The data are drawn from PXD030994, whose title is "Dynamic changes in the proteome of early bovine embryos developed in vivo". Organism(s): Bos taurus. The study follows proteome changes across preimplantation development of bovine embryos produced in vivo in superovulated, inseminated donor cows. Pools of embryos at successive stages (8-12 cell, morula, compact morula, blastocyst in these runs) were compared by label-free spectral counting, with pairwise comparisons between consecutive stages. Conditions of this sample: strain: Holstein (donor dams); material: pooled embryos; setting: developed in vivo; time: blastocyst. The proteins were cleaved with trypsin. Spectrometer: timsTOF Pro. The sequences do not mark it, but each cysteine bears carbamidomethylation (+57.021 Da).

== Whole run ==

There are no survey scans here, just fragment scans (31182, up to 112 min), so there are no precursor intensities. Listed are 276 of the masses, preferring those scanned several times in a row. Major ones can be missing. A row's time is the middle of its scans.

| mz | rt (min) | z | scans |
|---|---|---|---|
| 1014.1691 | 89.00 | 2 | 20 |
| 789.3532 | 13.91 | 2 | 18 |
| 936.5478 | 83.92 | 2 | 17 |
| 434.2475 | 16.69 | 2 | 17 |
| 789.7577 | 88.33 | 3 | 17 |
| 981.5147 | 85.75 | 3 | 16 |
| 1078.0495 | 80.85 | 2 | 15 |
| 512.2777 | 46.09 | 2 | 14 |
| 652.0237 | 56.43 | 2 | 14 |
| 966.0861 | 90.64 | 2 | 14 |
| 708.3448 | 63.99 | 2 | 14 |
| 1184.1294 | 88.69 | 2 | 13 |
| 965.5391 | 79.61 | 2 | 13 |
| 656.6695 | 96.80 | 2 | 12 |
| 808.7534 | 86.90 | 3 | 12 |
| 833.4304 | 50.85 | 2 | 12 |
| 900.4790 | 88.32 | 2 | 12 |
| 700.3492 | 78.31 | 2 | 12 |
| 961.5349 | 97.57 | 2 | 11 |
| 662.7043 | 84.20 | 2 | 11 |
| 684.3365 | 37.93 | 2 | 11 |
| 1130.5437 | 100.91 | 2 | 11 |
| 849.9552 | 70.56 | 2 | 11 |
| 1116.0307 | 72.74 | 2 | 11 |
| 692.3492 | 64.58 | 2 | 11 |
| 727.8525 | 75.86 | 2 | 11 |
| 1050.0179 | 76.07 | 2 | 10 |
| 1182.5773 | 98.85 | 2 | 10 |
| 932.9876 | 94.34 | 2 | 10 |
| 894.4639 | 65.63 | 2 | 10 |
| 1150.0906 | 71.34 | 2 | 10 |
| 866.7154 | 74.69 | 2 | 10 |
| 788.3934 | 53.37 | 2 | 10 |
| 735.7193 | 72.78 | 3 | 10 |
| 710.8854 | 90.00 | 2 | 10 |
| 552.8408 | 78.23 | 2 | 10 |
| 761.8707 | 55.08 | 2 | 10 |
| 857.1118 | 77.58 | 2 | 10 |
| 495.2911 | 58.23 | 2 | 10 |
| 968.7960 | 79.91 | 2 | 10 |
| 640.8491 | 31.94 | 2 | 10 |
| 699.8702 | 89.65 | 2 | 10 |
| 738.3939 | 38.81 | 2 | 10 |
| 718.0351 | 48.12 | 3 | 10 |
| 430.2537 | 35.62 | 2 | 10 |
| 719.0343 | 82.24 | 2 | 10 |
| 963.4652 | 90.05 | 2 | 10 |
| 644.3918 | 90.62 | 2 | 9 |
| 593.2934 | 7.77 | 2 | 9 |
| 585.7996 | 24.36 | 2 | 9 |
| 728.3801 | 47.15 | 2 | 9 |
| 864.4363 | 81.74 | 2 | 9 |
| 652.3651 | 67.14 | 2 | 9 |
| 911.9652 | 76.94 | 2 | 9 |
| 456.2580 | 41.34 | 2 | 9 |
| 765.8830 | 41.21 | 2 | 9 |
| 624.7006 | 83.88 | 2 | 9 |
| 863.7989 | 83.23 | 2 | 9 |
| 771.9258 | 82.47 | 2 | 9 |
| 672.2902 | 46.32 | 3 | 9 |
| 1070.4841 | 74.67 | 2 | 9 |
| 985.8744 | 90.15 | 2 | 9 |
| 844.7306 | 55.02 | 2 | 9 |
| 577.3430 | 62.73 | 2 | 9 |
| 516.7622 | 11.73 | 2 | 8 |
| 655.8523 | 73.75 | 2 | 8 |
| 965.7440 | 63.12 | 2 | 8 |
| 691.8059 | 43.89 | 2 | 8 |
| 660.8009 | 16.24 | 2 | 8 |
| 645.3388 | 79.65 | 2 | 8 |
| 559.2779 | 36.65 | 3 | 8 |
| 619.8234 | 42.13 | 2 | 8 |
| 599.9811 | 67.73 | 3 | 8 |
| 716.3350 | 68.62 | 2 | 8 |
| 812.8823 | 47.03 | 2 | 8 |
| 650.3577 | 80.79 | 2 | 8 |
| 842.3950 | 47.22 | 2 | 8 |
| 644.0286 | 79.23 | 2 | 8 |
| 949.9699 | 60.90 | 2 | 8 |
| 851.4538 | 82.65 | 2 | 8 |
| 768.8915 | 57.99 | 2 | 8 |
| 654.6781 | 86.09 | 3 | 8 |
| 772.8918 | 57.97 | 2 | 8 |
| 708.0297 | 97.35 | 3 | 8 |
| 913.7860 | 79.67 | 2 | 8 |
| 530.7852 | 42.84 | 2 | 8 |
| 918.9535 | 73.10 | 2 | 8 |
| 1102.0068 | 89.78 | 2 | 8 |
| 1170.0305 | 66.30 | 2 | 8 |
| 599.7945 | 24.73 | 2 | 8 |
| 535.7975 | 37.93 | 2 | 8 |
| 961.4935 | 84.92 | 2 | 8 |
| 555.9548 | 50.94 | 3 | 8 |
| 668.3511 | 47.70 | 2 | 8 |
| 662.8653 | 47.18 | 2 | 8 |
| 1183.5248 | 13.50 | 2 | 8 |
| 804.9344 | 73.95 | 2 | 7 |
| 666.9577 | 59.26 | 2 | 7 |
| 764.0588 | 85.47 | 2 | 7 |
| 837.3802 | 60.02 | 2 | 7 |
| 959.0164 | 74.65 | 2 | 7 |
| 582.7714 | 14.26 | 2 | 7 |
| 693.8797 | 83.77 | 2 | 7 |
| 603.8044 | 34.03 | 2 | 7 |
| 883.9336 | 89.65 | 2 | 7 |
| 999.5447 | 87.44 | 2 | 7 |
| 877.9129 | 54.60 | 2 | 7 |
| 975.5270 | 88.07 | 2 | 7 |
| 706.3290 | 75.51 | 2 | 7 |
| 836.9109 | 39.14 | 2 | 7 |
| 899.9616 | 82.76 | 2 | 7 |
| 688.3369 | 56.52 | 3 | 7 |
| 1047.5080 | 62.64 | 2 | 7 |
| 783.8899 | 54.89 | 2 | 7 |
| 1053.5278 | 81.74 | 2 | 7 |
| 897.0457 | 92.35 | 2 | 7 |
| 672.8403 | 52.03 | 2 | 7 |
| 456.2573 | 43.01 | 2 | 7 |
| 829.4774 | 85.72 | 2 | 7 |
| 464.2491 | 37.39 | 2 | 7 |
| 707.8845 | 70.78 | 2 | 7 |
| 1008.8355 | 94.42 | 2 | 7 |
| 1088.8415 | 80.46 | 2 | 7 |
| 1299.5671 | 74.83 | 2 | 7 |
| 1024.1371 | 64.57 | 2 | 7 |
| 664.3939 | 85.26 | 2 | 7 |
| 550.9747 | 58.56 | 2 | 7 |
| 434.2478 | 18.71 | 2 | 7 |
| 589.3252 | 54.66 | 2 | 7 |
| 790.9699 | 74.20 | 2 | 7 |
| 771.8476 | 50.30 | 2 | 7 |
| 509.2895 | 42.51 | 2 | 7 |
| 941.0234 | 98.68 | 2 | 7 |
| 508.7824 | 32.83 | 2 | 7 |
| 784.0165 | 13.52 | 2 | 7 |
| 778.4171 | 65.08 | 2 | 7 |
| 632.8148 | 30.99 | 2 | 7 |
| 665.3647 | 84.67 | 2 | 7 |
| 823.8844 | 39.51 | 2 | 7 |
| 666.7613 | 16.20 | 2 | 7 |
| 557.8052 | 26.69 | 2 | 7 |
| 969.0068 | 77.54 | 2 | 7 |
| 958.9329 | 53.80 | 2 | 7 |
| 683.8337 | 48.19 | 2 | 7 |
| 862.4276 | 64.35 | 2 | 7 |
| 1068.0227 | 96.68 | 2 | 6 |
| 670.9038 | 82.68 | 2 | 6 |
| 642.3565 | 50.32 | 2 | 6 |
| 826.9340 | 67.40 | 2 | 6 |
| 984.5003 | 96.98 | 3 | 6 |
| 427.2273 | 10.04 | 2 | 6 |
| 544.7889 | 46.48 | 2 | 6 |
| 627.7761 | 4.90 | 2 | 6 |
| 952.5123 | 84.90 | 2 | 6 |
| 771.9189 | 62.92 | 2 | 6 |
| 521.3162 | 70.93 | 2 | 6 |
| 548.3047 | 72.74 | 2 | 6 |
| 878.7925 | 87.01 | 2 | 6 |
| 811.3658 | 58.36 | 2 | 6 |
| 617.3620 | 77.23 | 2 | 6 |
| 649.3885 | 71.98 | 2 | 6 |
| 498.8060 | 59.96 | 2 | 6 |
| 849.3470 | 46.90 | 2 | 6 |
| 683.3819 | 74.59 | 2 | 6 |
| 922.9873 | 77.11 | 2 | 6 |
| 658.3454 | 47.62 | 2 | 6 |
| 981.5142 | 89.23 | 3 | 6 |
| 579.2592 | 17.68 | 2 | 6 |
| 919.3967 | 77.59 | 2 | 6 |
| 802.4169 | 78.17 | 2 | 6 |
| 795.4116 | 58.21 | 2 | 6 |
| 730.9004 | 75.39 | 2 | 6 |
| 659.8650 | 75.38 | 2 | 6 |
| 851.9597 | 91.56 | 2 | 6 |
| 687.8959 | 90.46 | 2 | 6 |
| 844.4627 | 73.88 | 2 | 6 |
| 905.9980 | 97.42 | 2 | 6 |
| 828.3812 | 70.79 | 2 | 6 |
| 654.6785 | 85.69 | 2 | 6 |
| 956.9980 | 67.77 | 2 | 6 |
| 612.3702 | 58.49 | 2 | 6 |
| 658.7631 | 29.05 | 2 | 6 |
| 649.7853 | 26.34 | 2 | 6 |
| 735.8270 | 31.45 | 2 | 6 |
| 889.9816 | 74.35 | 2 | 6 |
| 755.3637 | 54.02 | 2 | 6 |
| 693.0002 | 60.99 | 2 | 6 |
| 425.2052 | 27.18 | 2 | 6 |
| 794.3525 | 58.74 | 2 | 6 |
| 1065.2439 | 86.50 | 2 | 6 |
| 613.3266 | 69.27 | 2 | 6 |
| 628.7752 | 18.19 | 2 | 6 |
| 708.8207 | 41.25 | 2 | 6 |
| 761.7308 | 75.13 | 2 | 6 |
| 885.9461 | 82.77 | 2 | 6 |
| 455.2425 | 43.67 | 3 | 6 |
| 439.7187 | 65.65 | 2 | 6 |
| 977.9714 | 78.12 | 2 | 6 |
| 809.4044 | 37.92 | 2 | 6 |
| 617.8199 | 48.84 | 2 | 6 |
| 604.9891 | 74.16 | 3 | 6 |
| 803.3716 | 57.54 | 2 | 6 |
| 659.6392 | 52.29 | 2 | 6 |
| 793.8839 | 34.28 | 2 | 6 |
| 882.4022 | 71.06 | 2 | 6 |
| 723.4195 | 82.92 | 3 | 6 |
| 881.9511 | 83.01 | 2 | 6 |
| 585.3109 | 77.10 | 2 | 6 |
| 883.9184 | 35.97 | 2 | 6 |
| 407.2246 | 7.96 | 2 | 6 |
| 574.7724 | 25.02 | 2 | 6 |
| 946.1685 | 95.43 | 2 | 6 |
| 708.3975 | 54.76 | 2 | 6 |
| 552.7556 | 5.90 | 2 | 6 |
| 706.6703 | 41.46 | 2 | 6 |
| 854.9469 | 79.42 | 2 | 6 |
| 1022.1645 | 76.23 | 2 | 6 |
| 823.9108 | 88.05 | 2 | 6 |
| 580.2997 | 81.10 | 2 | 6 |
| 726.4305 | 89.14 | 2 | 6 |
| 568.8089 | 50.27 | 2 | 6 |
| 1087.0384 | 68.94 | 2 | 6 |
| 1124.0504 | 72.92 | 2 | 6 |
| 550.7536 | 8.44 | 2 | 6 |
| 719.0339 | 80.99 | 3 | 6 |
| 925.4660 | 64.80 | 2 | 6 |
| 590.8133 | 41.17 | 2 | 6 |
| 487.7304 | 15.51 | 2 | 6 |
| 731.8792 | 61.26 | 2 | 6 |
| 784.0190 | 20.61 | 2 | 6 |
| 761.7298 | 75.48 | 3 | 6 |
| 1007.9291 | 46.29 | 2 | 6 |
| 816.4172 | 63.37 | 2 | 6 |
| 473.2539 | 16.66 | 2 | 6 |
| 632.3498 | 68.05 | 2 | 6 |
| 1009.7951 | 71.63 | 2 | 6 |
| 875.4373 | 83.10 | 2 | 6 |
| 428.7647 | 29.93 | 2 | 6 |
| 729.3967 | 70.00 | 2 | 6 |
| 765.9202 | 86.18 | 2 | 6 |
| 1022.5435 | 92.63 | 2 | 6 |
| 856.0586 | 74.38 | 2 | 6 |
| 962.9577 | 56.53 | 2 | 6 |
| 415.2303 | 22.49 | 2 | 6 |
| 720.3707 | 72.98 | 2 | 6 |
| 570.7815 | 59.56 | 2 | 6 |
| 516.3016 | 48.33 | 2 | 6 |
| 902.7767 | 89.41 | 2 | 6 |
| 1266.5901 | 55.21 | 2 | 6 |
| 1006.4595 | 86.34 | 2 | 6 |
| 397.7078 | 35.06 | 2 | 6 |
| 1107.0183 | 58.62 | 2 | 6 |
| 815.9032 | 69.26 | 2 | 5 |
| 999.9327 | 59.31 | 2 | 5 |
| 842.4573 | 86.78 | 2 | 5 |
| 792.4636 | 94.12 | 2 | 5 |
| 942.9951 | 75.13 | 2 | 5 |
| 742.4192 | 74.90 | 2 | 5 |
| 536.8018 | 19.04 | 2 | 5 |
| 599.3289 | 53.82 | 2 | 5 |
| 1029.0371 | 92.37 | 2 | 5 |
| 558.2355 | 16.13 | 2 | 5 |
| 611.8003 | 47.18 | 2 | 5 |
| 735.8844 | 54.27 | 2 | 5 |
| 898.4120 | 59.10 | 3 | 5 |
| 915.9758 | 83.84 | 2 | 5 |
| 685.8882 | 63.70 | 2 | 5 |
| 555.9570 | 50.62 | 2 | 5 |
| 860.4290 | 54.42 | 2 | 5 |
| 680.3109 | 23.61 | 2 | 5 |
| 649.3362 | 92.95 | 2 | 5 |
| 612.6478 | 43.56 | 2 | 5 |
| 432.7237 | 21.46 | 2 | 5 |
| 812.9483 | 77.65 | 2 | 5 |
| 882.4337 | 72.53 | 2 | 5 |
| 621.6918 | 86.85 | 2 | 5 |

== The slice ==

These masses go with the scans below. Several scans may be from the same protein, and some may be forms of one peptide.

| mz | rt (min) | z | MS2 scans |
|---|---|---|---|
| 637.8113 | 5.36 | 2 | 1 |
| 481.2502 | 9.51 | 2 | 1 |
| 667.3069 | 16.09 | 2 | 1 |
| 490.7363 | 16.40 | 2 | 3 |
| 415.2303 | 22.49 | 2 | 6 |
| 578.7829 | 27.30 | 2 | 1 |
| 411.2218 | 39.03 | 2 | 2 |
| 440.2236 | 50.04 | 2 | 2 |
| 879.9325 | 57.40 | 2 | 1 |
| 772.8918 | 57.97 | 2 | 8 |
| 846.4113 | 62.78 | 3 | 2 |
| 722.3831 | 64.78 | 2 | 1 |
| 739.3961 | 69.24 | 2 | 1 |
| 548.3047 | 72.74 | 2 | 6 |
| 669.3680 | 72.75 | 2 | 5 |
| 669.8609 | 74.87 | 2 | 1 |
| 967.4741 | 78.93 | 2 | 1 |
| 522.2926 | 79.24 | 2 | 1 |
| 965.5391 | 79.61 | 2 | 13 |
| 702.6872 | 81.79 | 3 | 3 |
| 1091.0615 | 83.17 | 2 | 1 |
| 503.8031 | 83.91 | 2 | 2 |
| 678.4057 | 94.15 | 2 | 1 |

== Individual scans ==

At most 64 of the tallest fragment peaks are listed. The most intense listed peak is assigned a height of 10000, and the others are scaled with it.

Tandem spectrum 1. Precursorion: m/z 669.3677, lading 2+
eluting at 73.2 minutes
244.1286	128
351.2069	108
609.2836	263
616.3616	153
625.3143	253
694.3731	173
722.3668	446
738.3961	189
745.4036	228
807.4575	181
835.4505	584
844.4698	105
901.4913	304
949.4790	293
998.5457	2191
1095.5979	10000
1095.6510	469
Top candidate: ELPPGVEELLNK
Match confidence: 0.99
Fragment matches:
m/z 244.1286: y2-NH3
m/z 609.2836: internal PPGVEE
m/z 616.3616: y5
m/z 625.3143: internal PGVEEL
m/z 694.3731: a7
m/z 722.3668: b7
m/z 745.4036: y6
m/z 844.4698: y7
m/z 901.4913: y8
m/z 998.5457: y9
m/z 1095.5979: y10

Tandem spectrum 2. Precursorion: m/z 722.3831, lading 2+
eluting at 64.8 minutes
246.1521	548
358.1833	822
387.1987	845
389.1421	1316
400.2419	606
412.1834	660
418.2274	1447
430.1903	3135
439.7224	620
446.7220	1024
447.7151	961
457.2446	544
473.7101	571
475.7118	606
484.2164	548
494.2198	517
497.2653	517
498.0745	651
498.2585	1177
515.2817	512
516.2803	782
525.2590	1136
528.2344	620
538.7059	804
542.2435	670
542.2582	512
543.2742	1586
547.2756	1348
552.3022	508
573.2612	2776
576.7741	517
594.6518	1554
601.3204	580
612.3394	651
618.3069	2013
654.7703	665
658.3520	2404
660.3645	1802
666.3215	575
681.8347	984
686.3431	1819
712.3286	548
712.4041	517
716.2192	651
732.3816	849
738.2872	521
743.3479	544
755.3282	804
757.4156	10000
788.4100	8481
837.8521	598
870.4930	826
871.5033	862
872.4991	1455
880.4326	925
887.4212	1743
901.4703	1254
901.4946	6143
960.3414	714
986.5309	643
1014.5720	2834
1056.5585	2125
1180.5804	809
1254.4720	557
Top candidate: SVNEILGLAESSPK
Match confidence: 0.90
Fragment matches:
m/z 412.1834: b4-H2O
m/z 418.2274: y4
m/z 430.1903: b4
m/z 515.2817: a5
m/z 525.2590: b5-H2O
m/z 543.2742: b5
m/z 618.3069: y6
m/z 788.4100: y8
m/z 901.4946: y9
m/z 1014.5720: y10

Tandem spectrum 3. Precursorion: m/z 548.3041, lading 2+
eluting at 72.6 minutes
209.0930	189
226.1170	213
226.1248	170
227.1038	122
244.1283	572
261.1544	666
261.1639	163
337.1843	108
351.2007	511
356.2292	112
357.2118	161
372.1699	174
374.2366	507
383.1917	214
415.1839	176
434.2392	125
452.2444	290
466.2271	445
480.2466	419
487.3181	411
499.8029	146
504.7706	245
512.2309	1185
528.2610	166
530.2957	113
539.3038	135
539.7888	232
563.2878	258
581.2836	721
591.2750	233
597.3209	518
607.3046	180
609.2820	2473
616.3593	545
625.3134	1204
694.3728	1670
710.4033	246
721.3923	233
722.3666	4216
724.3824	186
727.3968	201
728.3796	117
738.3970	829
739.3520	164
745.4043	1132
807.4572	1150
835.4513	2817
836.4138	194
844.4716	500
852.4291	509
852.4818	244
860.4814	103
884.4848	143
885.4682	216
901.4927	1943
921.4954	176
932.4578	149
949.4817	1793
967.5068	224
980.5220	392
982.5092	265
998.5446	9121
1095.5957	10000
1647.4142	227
Compared with scan 1, this peptide measures about 242.13 Da lighter. Recurring here: scan 1's y5, y6, y7, y8 and y9. Moved by the same mass: that scan's b7 to 480.2466 (b5 here).
Top candidate: PPGVEELLNK
Match confidence: 0.99
Fragment matches:
m/z 244.1283: y2-NH3
m/z 261.1544: y2
m/z 351.2007: b4
m/z 356.2292: y3-H2O
m/z 357.2118: y3-NH3
m/z 374.2366: y3
m/z 383.1917: internal PGVE
m/z 452.2444: a5
m/z 480.2466: b5
m/z 487.3181: y4
m/z 512.2309: internal PGVEE
m/z 539.7888: p-NH3^2+
m/z 591.2750: b6-H2O
m/z 609.2820: b6
m/z 616.3593: y5
m/z 625.3134: internal PGVEEL
m/z 694.3728: a7
m/z 722.3666: b7
m/z 727.3968: y6-H2O
m/z 728.3796: y6-NH3
m/z 745.4043: y6
m/z 807.4572: a8
m/z 835.4513: b8
m/z 844.4716: y7
m/z 901.4927: y8
m/z 932.4578: b9-NH3
m/z 998.5446: y9
m/z 1095.5957: p

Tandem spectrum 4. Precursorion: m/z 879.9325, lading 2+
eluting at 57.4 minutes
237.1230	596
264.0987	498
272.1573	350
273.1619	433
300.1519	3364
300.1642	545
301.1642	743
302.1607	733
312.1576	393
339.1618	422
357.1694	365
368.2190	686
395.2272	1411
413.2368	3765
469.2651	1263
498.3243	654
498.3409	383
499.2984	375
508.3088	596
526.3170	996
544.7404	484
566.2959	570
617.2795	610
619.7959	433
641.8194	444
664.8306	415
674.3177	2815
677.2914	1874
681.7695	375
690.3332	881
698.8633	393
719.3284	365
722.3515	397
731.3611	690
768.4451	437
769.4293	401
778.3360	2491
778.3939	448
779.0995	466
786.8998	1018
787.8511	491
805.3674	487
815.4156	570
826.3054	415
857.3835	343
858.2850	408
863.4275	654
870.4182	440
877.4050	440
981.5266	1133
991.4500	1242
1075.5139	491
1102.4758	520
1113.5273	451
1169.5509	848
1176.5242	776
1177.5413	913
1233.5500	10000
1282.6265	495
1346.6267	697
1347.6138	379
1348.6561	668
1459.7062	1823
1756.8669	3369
Top candidate: GEILIGGQNVTM[Oxidation]GYYK
Match confidence: 0.99
Fragment matches:
m/z 272.1573: a3
m/z 300.1519: b3
m/z 395.2272: b4-H2O
m/z 413.2368: b4
m/z 498.3243: a5
m/z 508.3088: b5-H2O
m/z 526.3170: b5
m/z 617.2795: y11^2+
m/z 677.2914: y5
m/z 778.3360: y6
m/z 778.3939: y14-NH3^2+
m/z 786.8998: y14^2+
m/z 877.4050: y7
m/z 981.5266: b10
m/z 991.4500: y8
m/z 1102.4758: y9-NH3
m/z 1169.5509: y11-CH4SO
m/z 1176.5242: y10
m/z 1233.5500: y11
m/z 1282.6265: y12-CH4SO
m/z 1346.6267: y12
m/z 1459.7062: y13

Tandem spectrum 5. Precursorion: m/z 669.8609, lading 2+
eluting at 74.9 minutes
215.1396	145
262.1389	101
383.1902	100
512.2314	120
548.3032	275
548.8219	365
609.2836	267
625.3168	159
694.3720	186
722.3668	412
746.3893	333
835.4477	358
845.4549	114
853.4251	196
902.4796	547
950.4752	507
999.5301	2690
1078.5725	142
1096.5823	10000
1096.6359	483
Relative to scan 1, this peptide measures about 0.99 Da heavier. The peaks in common include that scan's b7. Moved by the same mass: that scan's y6 to 746.3893, y7 to 845.4549, y8 to 902.4796, y9 to 999.5301, y10 to 1096.5823.
Top candidate: ELPPGVEELLN[Deamidated]K
Match confidence: 0.98
Fragment matches:
m/z 215.1396: a2
m/z 262.1389: y2
m/z 383.1902: internal PGVE
m/z 512.2314: internal PGVEE
m/z 609.2836: internal PPGVEE
m/z 625.3168: internal PGVEEL
m/z 694.3720: a7
m/z 722.3668: b7
m/z 746.3893: y6
m/z 845.4549: y7
m/z 902.4796: y8
m/z 999.5301: y9
m/z 1078.5725: y10-H2O
m/z 1096.5823: y10

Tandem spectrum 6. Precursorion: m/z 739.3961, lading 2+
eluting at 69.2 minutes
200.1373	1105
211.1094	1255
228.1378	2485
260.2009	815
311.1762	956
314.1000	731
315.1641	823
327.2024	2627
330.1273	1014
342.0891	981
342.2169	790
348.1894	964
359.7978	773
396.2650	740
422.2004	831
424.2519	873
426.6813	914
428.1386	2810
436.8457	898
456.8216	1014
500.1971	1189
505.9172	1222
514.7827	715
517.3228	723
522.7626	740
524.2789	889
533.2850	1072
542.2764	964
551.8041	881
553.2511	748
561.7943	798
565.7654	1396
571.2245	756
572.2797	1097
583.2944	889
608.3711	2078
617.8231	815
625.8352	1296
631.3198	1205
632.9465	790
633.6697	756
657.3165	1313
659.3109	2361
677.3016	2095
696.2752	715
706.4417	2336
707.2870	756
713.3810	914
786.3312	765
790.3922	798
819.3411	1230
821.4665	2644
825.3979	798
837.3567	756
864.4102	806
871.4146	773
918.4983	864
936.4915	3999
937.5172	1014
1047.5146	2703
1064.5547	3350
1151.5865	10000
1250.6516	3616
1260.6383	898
Top candidate: LNVSQDDVLYALK
Match confidence: 0.99
Fragment matches:
m/z 200.1373: a2
m/z 211.1094: b2-NH3
m/z 228.1378: b2
m/z 260.2009: y2
m/z 315.1641: internal VSQ
m/z 327.2024: b3
m/z 330.1273: internal DDV
m/z 348.1894: internal LYA
m/z 524.2789: b5-H2O
m/z 625.8352: y11^2+
m/z 657.3165: b6
m/z 706.4417: y6
m/z 821.4665: y7
m/z 871.4146: b8
m/z 918.4983: y8-H2O
m/z 936.4915: y8
m/z 1047.5146: y9-NH3
m/z 1064.5547: y9
m/z 1151.5865: y10
m/z 1250.6516: y11

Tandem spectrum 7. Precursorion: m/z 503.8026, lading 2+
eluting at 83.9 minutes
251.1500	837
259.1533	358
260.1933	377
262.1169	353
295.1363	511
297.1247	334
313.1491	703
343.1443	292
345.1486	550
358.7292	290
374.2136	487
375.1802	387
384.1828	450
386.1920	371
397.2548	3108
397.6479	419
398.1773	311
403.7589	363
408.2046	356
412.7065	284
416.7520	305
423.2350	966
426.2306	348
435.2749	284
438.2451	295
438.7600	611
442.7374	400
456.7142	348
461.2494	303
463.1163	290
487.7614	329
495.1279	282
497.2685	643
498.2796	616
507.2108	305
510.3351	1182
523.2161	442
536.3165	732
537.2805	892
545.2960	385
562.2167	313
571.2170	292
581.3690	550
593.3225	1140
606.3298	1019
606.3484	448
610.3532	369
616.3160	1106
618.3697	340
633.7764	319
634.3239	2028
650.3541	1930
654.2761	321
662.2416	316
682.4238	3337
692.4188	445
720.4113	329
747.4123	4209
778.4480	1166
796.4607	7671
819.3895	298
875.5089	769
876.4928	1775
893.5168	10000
Top candidate: LPNTALHLK
Match confidence: 0.99
Fragment matches:
m/z 251.1500: internal LH
m/z 260.1933: y2
m/z 295.1363: internal PNT-H2O
m/z 313.1491: internal PNT
m/z 374.2136: b7^2+
m/z 384.1828: internal PNTA
m/z 397.2548: y3
m/z 423.2350: internal TALH
m/z 426.2306: b4
m/z 497.2685: b5
m/z 510.3351: y4
m/z 581.3690: y5
m/z 593.3225: b6-NH3
m/z 610.3532: b6
m/z 634.3239: internal PNTALH
m/z 682.4238: y6
m/z 747.4123: b7
m/z 778.4480: y7-H2O
m/z 796.4607: y7
m/z 875.5089: y8-H2O
m/z 876.4928: y8-NH3
m/z 893.5168: y8

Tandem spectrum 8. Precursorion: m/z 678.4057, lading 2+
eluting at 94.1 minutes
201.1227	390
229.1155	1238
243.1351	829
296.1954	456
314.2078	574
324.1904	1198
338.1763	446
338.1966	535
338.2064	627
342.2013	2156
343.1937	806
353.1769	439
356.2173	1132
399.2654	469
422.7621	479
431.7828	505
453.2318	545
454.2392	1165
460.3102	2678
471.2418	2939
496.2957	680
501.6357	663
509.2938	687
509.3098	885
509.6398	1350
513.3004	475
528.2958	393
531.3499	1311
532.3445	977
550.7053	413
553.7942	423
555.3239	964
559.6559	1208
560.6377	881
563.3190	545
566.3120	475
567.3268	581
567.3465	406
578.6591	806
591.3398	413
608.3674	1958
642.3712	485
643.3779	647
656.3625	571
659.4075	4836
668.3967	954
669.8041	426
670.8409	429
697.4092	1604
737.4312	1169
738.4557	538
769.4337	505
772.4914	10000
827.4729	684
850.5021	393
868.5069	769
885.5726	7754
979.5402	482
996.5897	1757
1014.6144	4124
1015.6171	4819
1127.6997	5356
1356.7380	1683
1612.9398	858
Top candidate: EVIEIIQATVIK
Match confidence: 0.99
Fragment matches:
m/z 201.1227: a2
m/z 229.1155: b2
m/z 243.1351: internal IE
m/z 314.2078: a3
m/z 324.1904: b3-H2O
m/z 338.2064: internal IEI-H2O
m/z 342.2013: b3
m/z 356.2173: internal IEI
m/z 453.2318: b4-H2O
m/z 460.3102: y4
m/z 471.2418: b4
m/z 531.3499: y5
m/z 566.3120: b5-H2O
m/z 642.3712: y6-NH3
m/z 659.4075: y6
m/z 697.4092: b6
m/z 772.4914: y7
m/z 885.5726: y8
m/z 979.5402: b9-H2O
m/z 1014.6144: y9
m/z 1015.6171: y9 isotope
m/z 1127.6997: y10

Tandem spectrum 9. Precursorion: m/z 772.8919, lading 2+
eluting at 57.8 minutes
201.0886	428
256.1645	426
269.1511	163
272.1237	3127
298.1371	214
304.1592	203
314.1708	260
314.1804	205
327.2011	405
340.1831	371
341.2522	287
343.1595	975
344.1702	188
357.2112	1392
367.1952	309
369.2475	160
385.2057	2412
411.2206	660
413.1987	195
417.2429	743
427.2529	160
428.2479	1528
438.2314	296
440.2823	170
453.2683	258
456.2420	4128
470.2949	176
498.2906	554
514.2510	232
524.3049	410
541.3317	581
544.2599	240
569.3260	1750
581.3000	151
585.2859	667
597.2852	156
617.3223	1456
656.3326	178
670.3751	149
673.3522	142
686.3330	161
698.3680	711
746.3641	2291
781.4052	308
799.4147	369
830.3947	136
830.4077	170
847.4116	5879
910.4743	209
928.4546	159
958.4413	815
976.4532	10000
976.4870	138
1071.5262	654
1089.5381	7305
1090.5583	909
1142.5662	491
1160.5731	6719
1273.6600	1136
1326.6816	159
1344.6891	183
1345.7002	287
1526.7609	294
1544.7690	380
Top candidate: AEALAIETEAELER
Match confidence: 0.99
Fragment matches:
m/z 201.0886: b2
m/z 256.1645: internal ALA
m/z 272.1237: b3
m/z 304.1592: y2
m/z 314.1708: internal EAL
m/z 357.2112: a4
m/z 367.1952: b4-H2O
m/z 369.2475: internal ALAI
m/z 385.2057: b4
m/z 417.2429: y3
m/z 427.2529: internal LAIE
m/z 428.2479: a5
m/z 438.2314: b5-H2O
m/z 456.2420: b5
m/z 541.3317: a6
m/z 569.3260: b6
m/z 617.3223: y5
m/z 670.3751: a7
m/z 698.3680: b7
m/z 746.3641: y6
m/z 781.4052: b8-H2O
m/z 799.4147: b8
m/z 847.4116: y7
m/z 928.4546: b9
m/z 958.4413: y8-H2O
m/z 976.4532: y8
m/z 1071.5262: y9-H2O
m/z 1089.5381: y9
m/z 1142.5662: y10-H2O
m/z 1160.5731: y10
m/z 1273.6600: y11
m/z 1326.6816: y12-H2O
m/z 1344.6891: y12
m/z 1345.7002: y12 isotope
m/z 1544.7690: p

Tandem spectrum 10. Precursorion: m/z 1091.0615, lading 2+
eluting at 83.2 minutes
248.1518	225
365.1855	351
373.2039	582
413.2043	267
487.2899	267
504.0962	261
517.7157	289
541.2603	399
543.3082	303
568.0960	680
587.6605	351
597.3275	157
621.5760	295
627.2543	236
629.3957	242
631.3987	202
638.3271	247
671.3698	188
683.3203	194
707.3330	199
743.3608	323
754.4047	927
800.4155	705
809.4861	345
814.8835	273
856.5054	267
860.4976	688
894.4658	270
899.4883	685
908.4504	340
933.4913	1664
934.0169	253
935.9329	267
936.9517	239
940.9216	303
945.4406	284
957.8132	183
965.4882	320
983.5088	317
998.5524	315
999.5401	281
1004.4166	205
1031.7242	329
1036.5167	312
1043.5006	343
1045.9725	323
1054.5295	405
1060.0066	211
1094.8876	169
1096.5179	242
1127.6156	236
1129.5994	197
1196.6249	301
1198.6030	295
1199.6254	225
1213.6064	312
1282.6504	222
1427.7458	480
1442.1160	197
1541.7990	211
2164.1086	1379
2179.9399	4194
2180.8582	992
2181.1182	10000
Top candidate: VSEPVELSAAAEVVEQGLPEK
Match confidence: 0.99
Fragment matches:
m/z 373.2039: y3
m/z 413.2043: b4
m/z 543.3082: y5
m/z 597.3275: internal PVELSA
m/z 671.3698: y6
m/z 754.4047: b7
m/z 800.4155: y7
m/z 894.4658: b9-H2O
m/z 899.4883: y8
m/z 933.4913: y18^2+
m/z 965.4882: b10-H2O
m/z 983.5088: b10
m/z 998.5524: y9
m/z 1036.5167: b11-H2O
m/z 1054.5295: b11
m/z 1127.6156: y10
m/z 1282.6504: b13
m/z 1427.7458: y14
m/z 2181.1182: p

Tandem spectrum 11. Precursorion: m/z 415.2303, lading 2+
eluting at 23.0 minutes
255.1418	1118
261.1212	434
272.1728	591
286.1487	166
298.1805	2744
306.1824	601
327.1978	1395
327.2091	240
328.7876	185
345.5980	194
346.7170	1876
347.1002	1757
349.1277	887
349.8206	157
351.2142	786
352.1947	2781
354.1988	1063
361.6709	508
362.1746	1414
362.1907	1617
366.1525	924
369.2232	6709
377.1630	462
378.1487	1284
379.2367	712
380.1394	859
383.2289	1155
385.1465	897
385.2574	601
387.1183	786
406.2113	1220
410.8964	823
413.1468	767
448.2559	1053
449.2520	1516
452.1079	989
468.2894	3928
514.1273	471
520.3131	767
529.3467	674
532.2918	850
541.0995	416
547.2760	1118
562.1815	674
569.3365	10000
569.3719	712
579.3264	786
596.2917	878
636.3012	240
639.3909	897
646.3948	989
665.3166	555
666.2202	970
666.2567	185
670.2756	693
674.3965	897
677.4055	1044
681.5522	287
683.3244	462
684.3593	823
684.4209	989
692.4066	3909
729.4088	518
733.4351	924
Top candidate: M[Oxidation]LTVPPR
Match confidence: 0.99
Fragment matches:
m/z 255.1418: y2-NH3
m/z 272.1728: y2
m/z 351.2142: y3-H2O
m/z 352.1947: y3-NH3
m/z 362.1746: b3
m/z 369.2232: y3
m/z 468.2894: y4
m/z 569.3365: y5

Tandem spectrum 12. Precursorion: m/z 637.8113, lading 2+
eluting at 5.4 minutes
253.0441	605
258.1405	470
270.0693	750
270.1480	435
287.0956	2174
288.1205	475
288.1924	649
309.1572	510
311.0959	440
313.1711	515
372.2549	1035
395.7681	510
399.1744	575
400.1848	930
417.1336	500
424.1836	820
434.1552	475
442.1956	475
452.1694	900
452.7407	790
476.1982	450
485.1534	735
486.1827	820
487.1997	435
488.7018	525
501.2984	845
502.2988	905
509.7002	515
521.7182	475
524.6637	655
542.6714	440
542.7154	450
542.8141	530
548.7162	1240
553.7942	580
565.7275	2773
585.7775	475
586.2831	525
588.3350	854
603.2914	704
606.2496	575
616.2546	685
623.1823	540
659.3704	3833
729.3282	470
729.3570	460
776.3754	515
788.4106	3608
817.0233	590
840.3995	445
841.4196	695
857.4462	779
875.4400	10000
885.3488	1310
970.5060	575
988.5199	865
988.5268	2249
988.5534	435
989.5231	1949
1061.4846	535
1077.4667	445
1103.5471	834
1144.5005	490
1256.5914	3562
Top candidate: NGDISEASEKPK
Match confidence: 0.99
Fragment matches:
m/z 270.0693: b3-NH3
m/z 287.0956: b3
m/z 372.2549: y3
m/z 400.1848: b4
m/z 501.2984: y4
m/z 588.3350: y5
m/z 616.2546: b6
m/z 659.3704: y6
m/z 788.4106: y7
m/z 857.4462: y8-H2O
m/z 875.4400: y8
m/z 885.3488: b9-H2O
m/z 970.5060: y9-H2O
m/z 988.5268: y9
m/z 989.5231: y9 isotope
m/z 1103.5471: y10

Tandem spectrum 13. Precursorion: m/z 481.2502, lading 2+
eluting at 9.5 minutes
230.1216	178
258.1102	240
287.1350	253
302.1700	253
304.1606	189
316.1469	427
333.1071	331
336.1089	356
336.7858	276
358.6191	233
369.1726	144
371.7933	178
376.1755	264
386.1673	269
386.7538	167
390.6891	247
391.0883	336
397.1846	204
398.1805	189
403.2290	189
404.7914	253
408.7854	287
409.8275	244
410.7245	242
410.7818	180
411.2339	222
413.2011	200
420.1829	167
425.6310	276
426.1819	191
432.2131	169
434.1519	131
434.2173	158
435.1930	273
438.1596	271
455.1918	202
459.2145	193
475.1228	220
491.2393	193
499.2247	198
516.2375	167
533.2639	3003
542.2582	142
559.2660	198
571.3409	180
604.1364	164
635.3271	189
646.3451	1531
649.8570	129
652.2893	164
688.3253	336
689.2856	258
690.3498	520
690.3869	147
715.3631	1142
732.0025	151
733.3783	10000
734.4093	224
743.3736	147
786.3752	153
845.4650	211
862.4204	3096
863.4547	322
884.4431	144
Top candidate: VESLTQER
Match confidence: 0.99
Fragment matches:
m/z 287.1350: y2-NH3
m/z 302.1700: internal SLT
m/z 304.1606: y2
m/z 316.1469: b3
m/z 432.2131: y3
m/z 516.2375: y4-NH3
m/z 533.2639: y4
m/z 646.3451: y5
m/z 715.3631: y6-H2O
m/z 733.3783: y6
m/z 862.4204: y7

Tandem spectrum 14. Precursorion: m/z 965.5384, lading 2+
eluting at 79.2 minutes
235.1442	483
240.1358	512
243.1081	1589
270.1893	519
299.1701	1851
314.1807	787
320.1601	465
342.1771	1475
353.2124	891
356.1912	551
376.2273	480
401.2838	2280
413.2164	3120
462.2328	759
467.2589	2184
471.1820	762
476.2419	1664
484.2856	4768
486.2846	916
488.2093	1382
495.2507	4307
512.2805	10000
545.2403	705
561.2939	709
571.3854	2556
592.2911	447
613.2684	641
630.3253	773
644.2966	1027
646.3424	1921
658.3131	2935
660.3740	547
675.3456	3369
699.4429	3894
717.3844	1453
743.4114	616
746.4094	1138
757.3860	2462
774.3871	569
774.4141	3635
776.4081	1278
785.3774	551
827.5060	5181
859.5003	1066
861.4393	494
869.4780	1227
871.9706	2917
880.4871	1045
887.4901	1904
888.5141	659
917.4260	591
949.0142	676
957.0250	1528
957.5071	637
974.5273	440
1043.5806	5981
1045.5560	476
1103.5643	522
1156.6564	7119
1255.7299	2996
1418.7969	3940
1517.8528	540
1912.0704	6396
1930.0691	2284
Top candidate: GIQNVYVLSEQQGLLLR
Match confidence: 0.99
Fragment matches:
m/z 243.1081: internal QN
m/z 270.1893: y2-H2O
m/z 299.1701: b3
m/z 342.1771: internal QNV
m/z 356.1912: internal IQN
m/z 401.2838: y3
m/z 413.2164: b4
m/z 484.2856: a5
m/z 495.2507: b5-NH3
m/z 512.2805: b5
m/z 571.3854: y5
m/z 658.3131: b6-NH3
m/z 675.3456: b6
m/z 699.4429: y6
m/z 757.3860: b7-NH3
m/z 774.4141: b7
m/z 827.5060: y7
m/z 859.5003: a8
m/z 869.4780: b8-H2O
m/z 871.9706: y15-NH3^2+
m/z 880.4871: y15^2+
m/z 887.4901: b8
m/z 957.0250: p-NH3^2+
m/z 957.5071: b9-NH3
m/z 974.5273: b9
m/z 1043.5806: y9
m/z 1103.5643: b10
m/z 1156.6564: y10
m/z 1255.7299: y11
m/z 1418.7969: y12
m/z 1517.8528: y13
m/z 1930.0691: p

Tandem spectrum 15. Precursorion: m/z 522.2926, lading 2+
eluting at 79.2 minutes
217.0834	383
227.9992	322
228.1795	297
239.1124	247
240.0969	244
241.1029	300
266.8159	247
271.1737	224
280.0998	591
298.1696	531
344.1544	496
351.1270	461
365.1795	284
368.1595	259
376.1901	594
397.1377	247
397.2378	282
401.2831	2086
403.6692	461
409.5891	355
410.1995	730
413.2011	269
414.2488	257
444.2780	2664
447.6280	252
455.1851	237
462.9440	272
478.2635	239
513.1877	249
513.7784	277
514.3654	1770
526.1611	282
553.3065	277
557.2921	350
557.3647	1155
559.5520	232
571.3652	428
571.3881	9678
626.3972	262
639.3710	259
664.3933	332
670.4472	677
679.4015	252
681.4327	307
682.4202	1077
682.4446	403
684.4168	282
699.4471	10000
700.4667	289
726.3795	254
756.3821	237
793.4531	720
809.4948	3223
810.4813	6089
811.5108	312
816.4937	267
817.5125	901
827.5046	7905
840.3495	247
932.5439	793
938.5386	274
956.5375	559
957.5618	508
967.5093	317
Against scan 14, this peptide measures about 886.49 Da lighter. The peaks in common include scan 14's y3, y5, y6 and y7.
Top candidate: SEQQGLLLR
Match confidence: 0.99
Fragment matches:
m/z 217.0834: b2
m/z 271.1737: y2-NH3
m/z 401.2831: y3
m/z 414.2488: y7^2+
m/z 455.1851: b4-H2O
m/z 513.1877: b5-NH3
m/z 513.7784: p-NH3^2+
m/z 514.3654: y4
m/z 571.3881: y5
m/z 682.4202: y6-NH3
m/z 699.4471: y6
m/z 756.3821: b7
m/z 810.4813: y7-NH3
m/z 827.5046: y7
m/z 938.5386: y8-H2O
m/z 956.5375: y8

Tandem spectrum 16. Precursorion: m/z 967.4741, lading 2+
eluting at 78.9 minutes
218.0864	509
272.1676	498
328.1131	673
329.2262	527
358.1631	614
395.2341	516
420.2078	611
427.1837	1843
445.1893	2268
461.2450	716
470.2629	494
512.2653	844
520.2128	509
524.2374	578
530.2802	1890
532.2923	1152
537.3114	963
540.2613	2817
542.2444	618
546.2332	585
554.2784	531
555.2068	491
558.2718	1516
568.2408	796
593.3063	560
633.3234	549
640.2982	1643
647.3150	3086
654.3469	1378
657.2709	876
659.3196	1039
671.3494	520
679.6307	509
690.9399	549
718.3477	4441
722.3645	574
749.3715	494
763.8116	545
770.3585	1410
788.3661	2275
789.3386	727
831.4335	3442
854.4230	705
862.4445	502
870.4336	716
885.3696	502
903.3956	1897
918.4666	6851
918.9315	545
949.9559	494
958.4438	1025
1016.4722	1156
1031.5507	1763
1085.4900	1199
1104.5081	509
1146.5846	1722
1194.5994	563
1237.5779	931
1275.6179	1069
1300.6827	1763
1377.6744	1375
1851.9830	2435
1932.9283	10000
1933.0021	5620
Top candidate: VEESITEDLSLADLM[Oxidation]PR
Match confidence: 0.99
Fragment matches:
m/z 272.1676: y2
m/z 358.1631: b3
m/z 427.1837: b4-H2O
m/z 445.1893: b4
m/z 530.2802: a5
m/z 532.2923: y4
m/z 540.2613: b5-H2O
m/z 558.2718: b5
m/z 647.3150: y5
m/z 659.3196: b6
m/z 718.3477: y6
m/z 770.3585: b7-H2O
m/z 788.3661: b7
m/z 831.4335: y7
m/z 885.3696: b8-H2O
m/z 903.3956: b8
m/z 918.4666: y8
m/z 1016.4722: b9
m/z 1031.5507: y9
m/z 1085.4900: b10-H2O
m/z 1146.5846: y10
m/z 1275.6179: y11

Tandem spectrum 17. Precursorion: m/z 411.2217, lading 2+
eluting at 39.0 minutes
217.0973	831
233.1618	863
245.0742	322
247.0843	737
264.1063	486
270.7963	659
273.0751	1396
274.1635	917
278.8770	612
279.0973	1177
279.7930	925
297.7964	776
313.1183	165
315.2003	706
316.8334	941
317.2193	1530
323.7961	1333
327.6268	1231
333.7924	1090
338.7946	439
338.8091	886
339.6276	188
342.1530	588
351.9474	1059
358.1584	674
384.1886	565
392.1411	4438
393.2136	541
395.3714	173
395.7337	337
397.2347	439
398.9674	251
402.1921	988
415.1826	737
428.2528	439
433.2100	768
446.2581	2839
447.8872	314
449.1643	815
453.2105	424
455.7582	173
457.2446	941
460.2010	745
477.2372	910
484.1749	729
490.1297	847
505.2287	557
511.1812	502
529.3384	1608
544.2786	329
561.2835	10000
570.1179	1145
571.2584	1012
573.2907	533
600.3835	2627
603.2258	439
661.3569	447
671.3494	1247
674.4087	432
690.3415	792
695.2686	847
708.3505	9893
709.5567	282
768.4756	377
Top candidate: LFDELGK
Match confidence: 0.98
Fragment matches:
m/z 233.1618: a2
m/z 317.2193: y3
m/z 358.1584: internal DEL
m/z 392.1411: internal FDE
m/z 415.1826: internal DELG
m/z 428.2528: y4-H2O
m/z 446.2581: y4
m/z 505.2287: b4
m/z 561.2835: y5
m/z 690.3415: y6-H2O
m/z 708.3505: y6

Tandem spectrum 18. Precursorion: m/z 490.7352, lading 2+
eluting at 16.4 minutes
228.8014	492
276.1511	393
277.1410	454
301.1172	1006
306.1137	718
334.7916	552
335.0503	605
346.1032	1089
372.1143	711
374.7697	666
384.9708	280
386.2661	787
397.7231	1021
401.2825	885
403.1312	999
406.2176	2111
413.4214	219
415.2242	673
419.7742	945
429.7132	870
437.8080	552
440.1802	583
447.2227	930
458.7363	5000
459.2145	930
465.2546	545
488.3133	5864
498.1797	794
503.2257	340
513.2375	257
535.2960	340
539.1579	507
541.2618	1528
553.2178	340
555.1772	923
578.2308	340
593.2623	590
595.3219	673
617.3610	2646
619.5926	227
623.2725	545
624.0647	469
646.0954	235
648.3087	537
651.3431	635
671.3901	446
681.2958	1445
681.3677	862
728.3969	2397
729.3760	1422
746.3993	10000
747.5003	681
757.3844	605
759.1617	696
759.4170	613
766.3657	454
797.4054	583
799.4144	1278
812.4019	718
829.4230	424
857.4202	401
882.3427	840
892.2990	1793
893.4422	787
Top candidate: SM[Oxidation]EESIIR
Match confidence: 0.99
Fragment matches:
m/z 346.1032: b3-H2O
m/z 401.2825: y3
m/z 415.2242: y7-CH4SO^2+
m/z 447.2227: y7^2+
m/z 458.7363: p-CH4SO^2+
m/z 488.3133: y4
m/z 617.3610: y5
m/z 728.3969: y6-H2O
m/z 729.3760: y6-NH3
m/z 746.3993: y6
m/z 893.4422: y7

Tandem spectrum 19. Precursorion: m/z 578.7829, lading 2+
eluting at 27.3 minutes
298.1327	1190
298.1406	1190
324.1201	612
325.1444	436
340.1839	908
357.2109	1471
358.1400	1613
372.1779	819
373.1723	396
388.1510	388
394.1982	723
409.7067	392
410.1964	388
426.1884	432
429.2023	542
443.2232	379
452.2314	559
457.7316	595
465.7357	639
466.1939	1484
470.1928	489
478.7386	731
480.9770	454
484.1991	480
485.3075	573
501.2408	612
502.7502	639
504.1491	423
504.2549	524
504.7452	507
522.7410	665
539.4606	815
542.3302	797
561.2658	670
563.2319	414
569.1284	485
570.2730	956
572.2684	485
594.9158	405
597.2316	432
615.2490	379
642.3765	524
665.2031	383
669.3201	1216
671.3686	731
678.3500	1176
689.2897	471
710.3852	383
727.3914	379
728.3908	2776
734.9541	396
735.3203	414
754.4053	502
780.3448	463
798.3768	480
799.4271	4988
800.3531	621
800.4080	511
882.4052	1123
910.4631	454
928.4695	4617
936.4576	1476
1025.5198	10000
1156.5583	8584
Top candidate: MPEAGEGKPQI
Match confidence: 0.99
Fragment matches:
m/z 298.1406: internal PEA
m/z 340.1839: y3-NH3
m/z 357.2109: y3
m/z 358.1400: b3
m/z 484.1991: internal PEAGE
m/z 485.3075: y4
m/z 504.2549: y10-H2O^2+
m/z 504.7452: y10-NH3^2+
m/z 542.3302: y5
m/z 570.2730: p-NH3^2+
m/z 597.2316: b6-H2O
m/z 615.2490: b6
m/z 671.3686: y6
m/z 710.3852: y7-H2O
m/z 728.3908: y7
m/z 799.4271: y8
m/z 800.3531: b8
m/z 910.4631: y9-H2O
m/z 928.4695: y9
m/z 1025.5198: y10
m/z 1156.5583: p

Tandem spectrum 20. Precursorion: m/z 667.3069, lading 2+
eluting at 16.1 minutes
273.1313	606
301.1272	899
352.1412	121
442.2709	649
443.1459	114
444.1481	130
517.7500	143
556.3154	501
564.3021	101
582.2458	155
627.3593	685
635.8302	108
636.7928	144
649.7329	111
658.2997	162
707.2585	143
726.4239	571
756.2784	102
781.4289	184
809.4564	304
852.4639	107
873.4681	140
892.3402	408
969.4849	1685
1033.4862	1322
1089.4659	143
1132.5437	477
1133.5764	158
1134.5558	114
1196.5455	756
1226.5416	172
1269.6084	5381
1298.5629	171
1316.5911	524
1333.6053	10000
Top candidate: HYCM[Oxidation]VANPVAR
Match confidence: 0.99
Fragment matches:
m/z 273.1313: a2
m/z 301.1272: b2
m/z 442.2709: y4
m/z 443.1459: b3-H2O
m/z 556.3154: y5
m/z 627.3593: y6
m/z 658.2997: p-H2O^2+
m/z 707.2585: b5
m/z 726.4239: y7
m/z 809.4564: y8-CH4SO
m/z 892.3402: b7
m/z 969.4849: y9-CH4SO
m/z 1033.4862: y9
m/z 1132.5437: y10-CH4SO
m/z 1196.5455: y10
m/z 1333.6053: p

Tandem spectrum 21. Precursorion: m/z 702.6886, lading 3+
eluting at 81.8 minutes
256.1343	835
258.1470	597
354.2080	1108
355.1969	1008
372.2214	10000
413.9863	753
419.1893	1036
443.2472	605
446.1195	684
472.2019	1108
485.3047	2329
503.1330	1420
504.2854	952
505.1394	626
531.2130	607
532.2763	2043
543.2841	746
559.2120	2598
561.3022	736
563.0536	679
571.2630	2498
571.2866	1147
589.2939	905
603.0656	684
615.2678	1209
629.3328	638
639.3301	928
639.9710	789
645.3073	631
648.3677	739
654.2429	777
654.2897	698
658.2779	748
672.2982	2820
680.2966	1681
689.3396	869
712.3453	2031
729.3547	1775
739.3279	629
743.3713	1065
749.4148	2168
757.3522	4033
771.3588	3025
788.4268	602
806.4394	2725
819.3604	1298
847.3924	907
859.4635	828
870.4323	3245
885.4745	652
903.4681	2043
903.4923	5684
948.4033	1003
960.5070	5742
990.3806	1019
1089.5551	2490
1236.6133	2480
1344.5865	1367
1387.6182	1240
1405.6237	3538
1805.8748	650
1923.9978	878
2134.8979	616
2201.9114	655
Top candidate: VVAGDEWLFEGPGTYIPQK
Match confidence: 0.99
Fragment matches:
m/z 258.1470: y2-NH3
m/z 355.1969: y3-NH3
m/z 372.2214: y3
m/z 419.1893: internal PGTY
m/z 443.2472: y8-H2O^2+
m/z 485.3047: y4
m/z 532.2763: internal PGTYI
m/z 571.2630: b6
m/z 648.3677: y5
m/z 729.3547: a7
m/z 739.3279: b7-H2O
m/z 749.4148: y6
m/z 757.3522: b7
m/z 788.4268: y7-H2O
m/z 806.4394: y7
m/z 870.4323: b8
m/z 885.4745: y8-H2O
m/z 903.4923: y8
m/z 960.5070: y9
m/z 1089.5551: y10
m/z 1236.6133: y11

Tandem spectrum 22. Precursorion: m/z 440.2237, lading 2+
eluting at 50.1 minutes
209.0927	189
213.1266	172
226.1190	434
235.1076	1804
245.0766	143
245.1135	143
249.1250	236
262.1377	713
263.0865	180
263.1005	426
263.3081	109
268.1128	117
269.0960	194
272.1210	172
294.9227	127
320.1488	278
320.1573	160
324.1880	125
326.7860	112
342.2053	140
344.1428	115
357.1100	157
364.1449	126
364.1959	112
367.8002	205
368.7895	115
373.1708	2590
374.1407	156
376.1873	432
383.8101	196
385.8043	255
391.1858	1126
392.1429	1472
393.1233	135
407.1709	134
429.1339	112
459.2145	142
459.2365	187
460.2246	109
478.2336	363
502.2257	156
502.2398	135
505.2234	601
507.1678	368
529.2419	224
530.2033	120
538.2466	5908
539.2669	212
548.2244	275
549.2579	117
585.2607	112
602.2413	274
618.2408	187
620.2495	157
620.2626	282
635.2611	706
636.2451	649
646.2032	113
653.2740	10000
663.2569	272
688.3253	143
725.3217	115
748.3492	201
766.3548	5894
Top candidate: LLDFEDK
Match confidence: 0.99
Fragment matches:
m/z 235.1076: internal DF-CO
m/z 245.0766: internal ED
m/z 245.1135: y2-NH3
m/z 262.1377: y2
m/z 263.1005: internal DF
m/z 324.1880: b3-H2O
m/z 373.1708: y3-H2O
m/z 376.1873: internal LDF
m/z 392.1429: internal DFE
m/z 505.2234: internal LDFE
m/z 507.1678: internal DFED
m/z 538.2466: y4
m/z 635.2611: y5-H2O
m/z 636.2451: y5-NH3
m/z 653.2740: y5
m/z 748.3492: y6-H2O
m/z 766.3548: y6

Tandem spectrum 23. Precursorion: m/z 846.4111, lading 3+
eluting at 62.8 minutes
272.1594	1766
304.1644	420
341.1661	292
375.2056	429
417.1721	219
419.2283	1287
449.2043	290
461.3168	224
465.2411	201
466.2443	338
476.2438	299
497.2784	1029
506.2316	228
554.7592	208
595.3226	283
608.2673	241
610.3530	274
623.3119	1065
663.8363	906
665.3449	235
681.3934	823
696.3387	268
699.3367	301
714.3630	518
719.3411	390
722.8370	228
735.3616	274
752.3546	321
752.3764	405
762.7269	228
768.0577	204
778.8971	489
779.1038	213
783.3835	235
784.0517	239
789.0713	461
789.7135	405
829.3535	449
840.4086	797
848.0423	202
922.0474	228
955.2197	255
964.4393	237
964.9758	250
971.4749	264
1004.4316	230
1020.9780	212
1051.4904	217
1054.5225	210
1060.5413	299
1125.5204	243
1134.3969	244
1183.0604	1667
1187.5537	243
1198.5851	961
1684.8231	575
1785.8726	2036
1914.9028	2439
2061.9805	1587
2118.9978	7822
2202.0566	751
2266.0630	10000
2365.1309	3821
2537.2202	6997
Top candidate: TAVFGFETQETKGPDTM[Oxidation]ALPQPR
Match confidence: 0.99
Fragment matches:
m/z 272.1594: b3
m/z 304.1644: internal VFG
m/z 419.2283: b4
m/z 465.2411: y8^2+
m/z 476.2438: b5
m/z 497.2784: y4
m/z 595.3226: a6
m/z 610.3530: y5
m/z 623.3119: b6
m/z 663.8363: y12^2+
m/z 681.3934: y6
m/z 714.3630: y13^2+
m/z 752.3546: b7
m/z 778.8971: y14^2+
m/z 840.4086: p-H2O^3+
m/z 964.4393: b18^2+
m/z 1020.9780: b19^2+
m/z 1051.4904: y19-NH3^2+
m/z 1183.0604: y21^2+
m/z 1198.5851: y11
m/z 1684.8231: y15
m/z 1785.8726: y16
m/z 1914.9028: y17
m/z 2061.9805: y18
m/z 2118.9978: y19
m/z 2202.0566: y20-CH4SO
m/z 2266.0630: b21
m/z 2365.1309: y21
m/z 2537.2202: p

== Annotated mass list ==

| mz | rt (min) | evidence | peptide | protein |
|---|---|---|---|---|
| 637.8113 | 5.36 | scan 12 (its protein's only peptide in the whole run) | NGDISEASEKPK | SMN1 (rests on one peptide) |
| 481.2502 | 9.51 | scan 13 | VESLTQER | VWA7 |
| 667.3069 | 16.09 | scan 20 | HYCM[Oxidation]VANPVAR | MVP |
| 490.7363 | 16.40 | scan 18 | SM[Oxidation]EESIIR | MVP |
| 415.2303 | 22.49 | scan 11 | M[Oxidation]LTVPPR | MVP |
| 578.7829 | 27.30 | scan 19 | MPEAGEGKPQI | GAGE domain-containing protein (A0A3Q1MN52) |
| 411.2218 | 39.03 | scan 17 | LFDELGK | HSPA4 |
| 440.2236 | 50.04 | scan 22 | LLDFEDK | MVP |
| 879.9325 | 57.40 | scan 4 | GEILIGGQNVTM[Oxidation]GYYK | ACSL3 |
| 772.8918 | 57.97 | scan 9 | AEALAIETEAELER | MVP |
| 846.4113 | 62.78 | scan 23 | TAVFGFETQETKGPDTM[Oxidation]ALPQPR | MVP |
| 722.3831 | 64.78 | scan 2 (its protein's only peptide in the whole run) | SVNEILGLAESSPK | CAAP1 (rests on one peptide) |
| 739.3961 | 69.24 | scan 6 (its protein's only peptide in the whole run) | LNVSQDDVLYALK | ORC1 (rests on one peptide) |
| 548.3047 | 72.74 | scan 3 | PPGVEELLNK | MVP |
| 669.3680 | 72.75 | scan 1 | ELPPGVEELLNK | MVP |
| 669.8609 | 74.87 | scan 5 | ELPPGVEELLN[Deamidated]K | MVP |
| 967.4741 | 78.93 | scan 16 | VEESITEDLSLADLM[Oxidation]PR | MTREX |
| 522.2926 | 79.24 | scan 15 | SEQQGLLLR | MVP |
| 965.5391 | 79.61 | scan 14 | GIQNVYVLSEQQGLLLR | MVP |
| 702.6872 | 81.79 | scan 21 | VVAGDEWLFEGPGTYIPQK | MVP |
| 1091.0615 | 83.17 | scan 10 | VSEPVELSAAAEVVEQGLPEK | EIF5B |
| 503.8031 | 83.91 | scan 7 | LPNTALHLK | MVP |
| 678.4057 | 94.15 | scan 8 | EVIEIIQATVIK | MVP |

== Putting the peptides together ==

- Scans 1, 3, 5, 7, 8, 9, 11, 14, 15, 18, 20, 21, 22 and 23: 13 peptides of Major vault protein (MVP, Q3SYU9). These scans cover residues 2-9, 50-67, 116-124, 126-132, 137-155, 158-169, 319-335, 418-429, 601-623 and 748-761 of its 890 residues.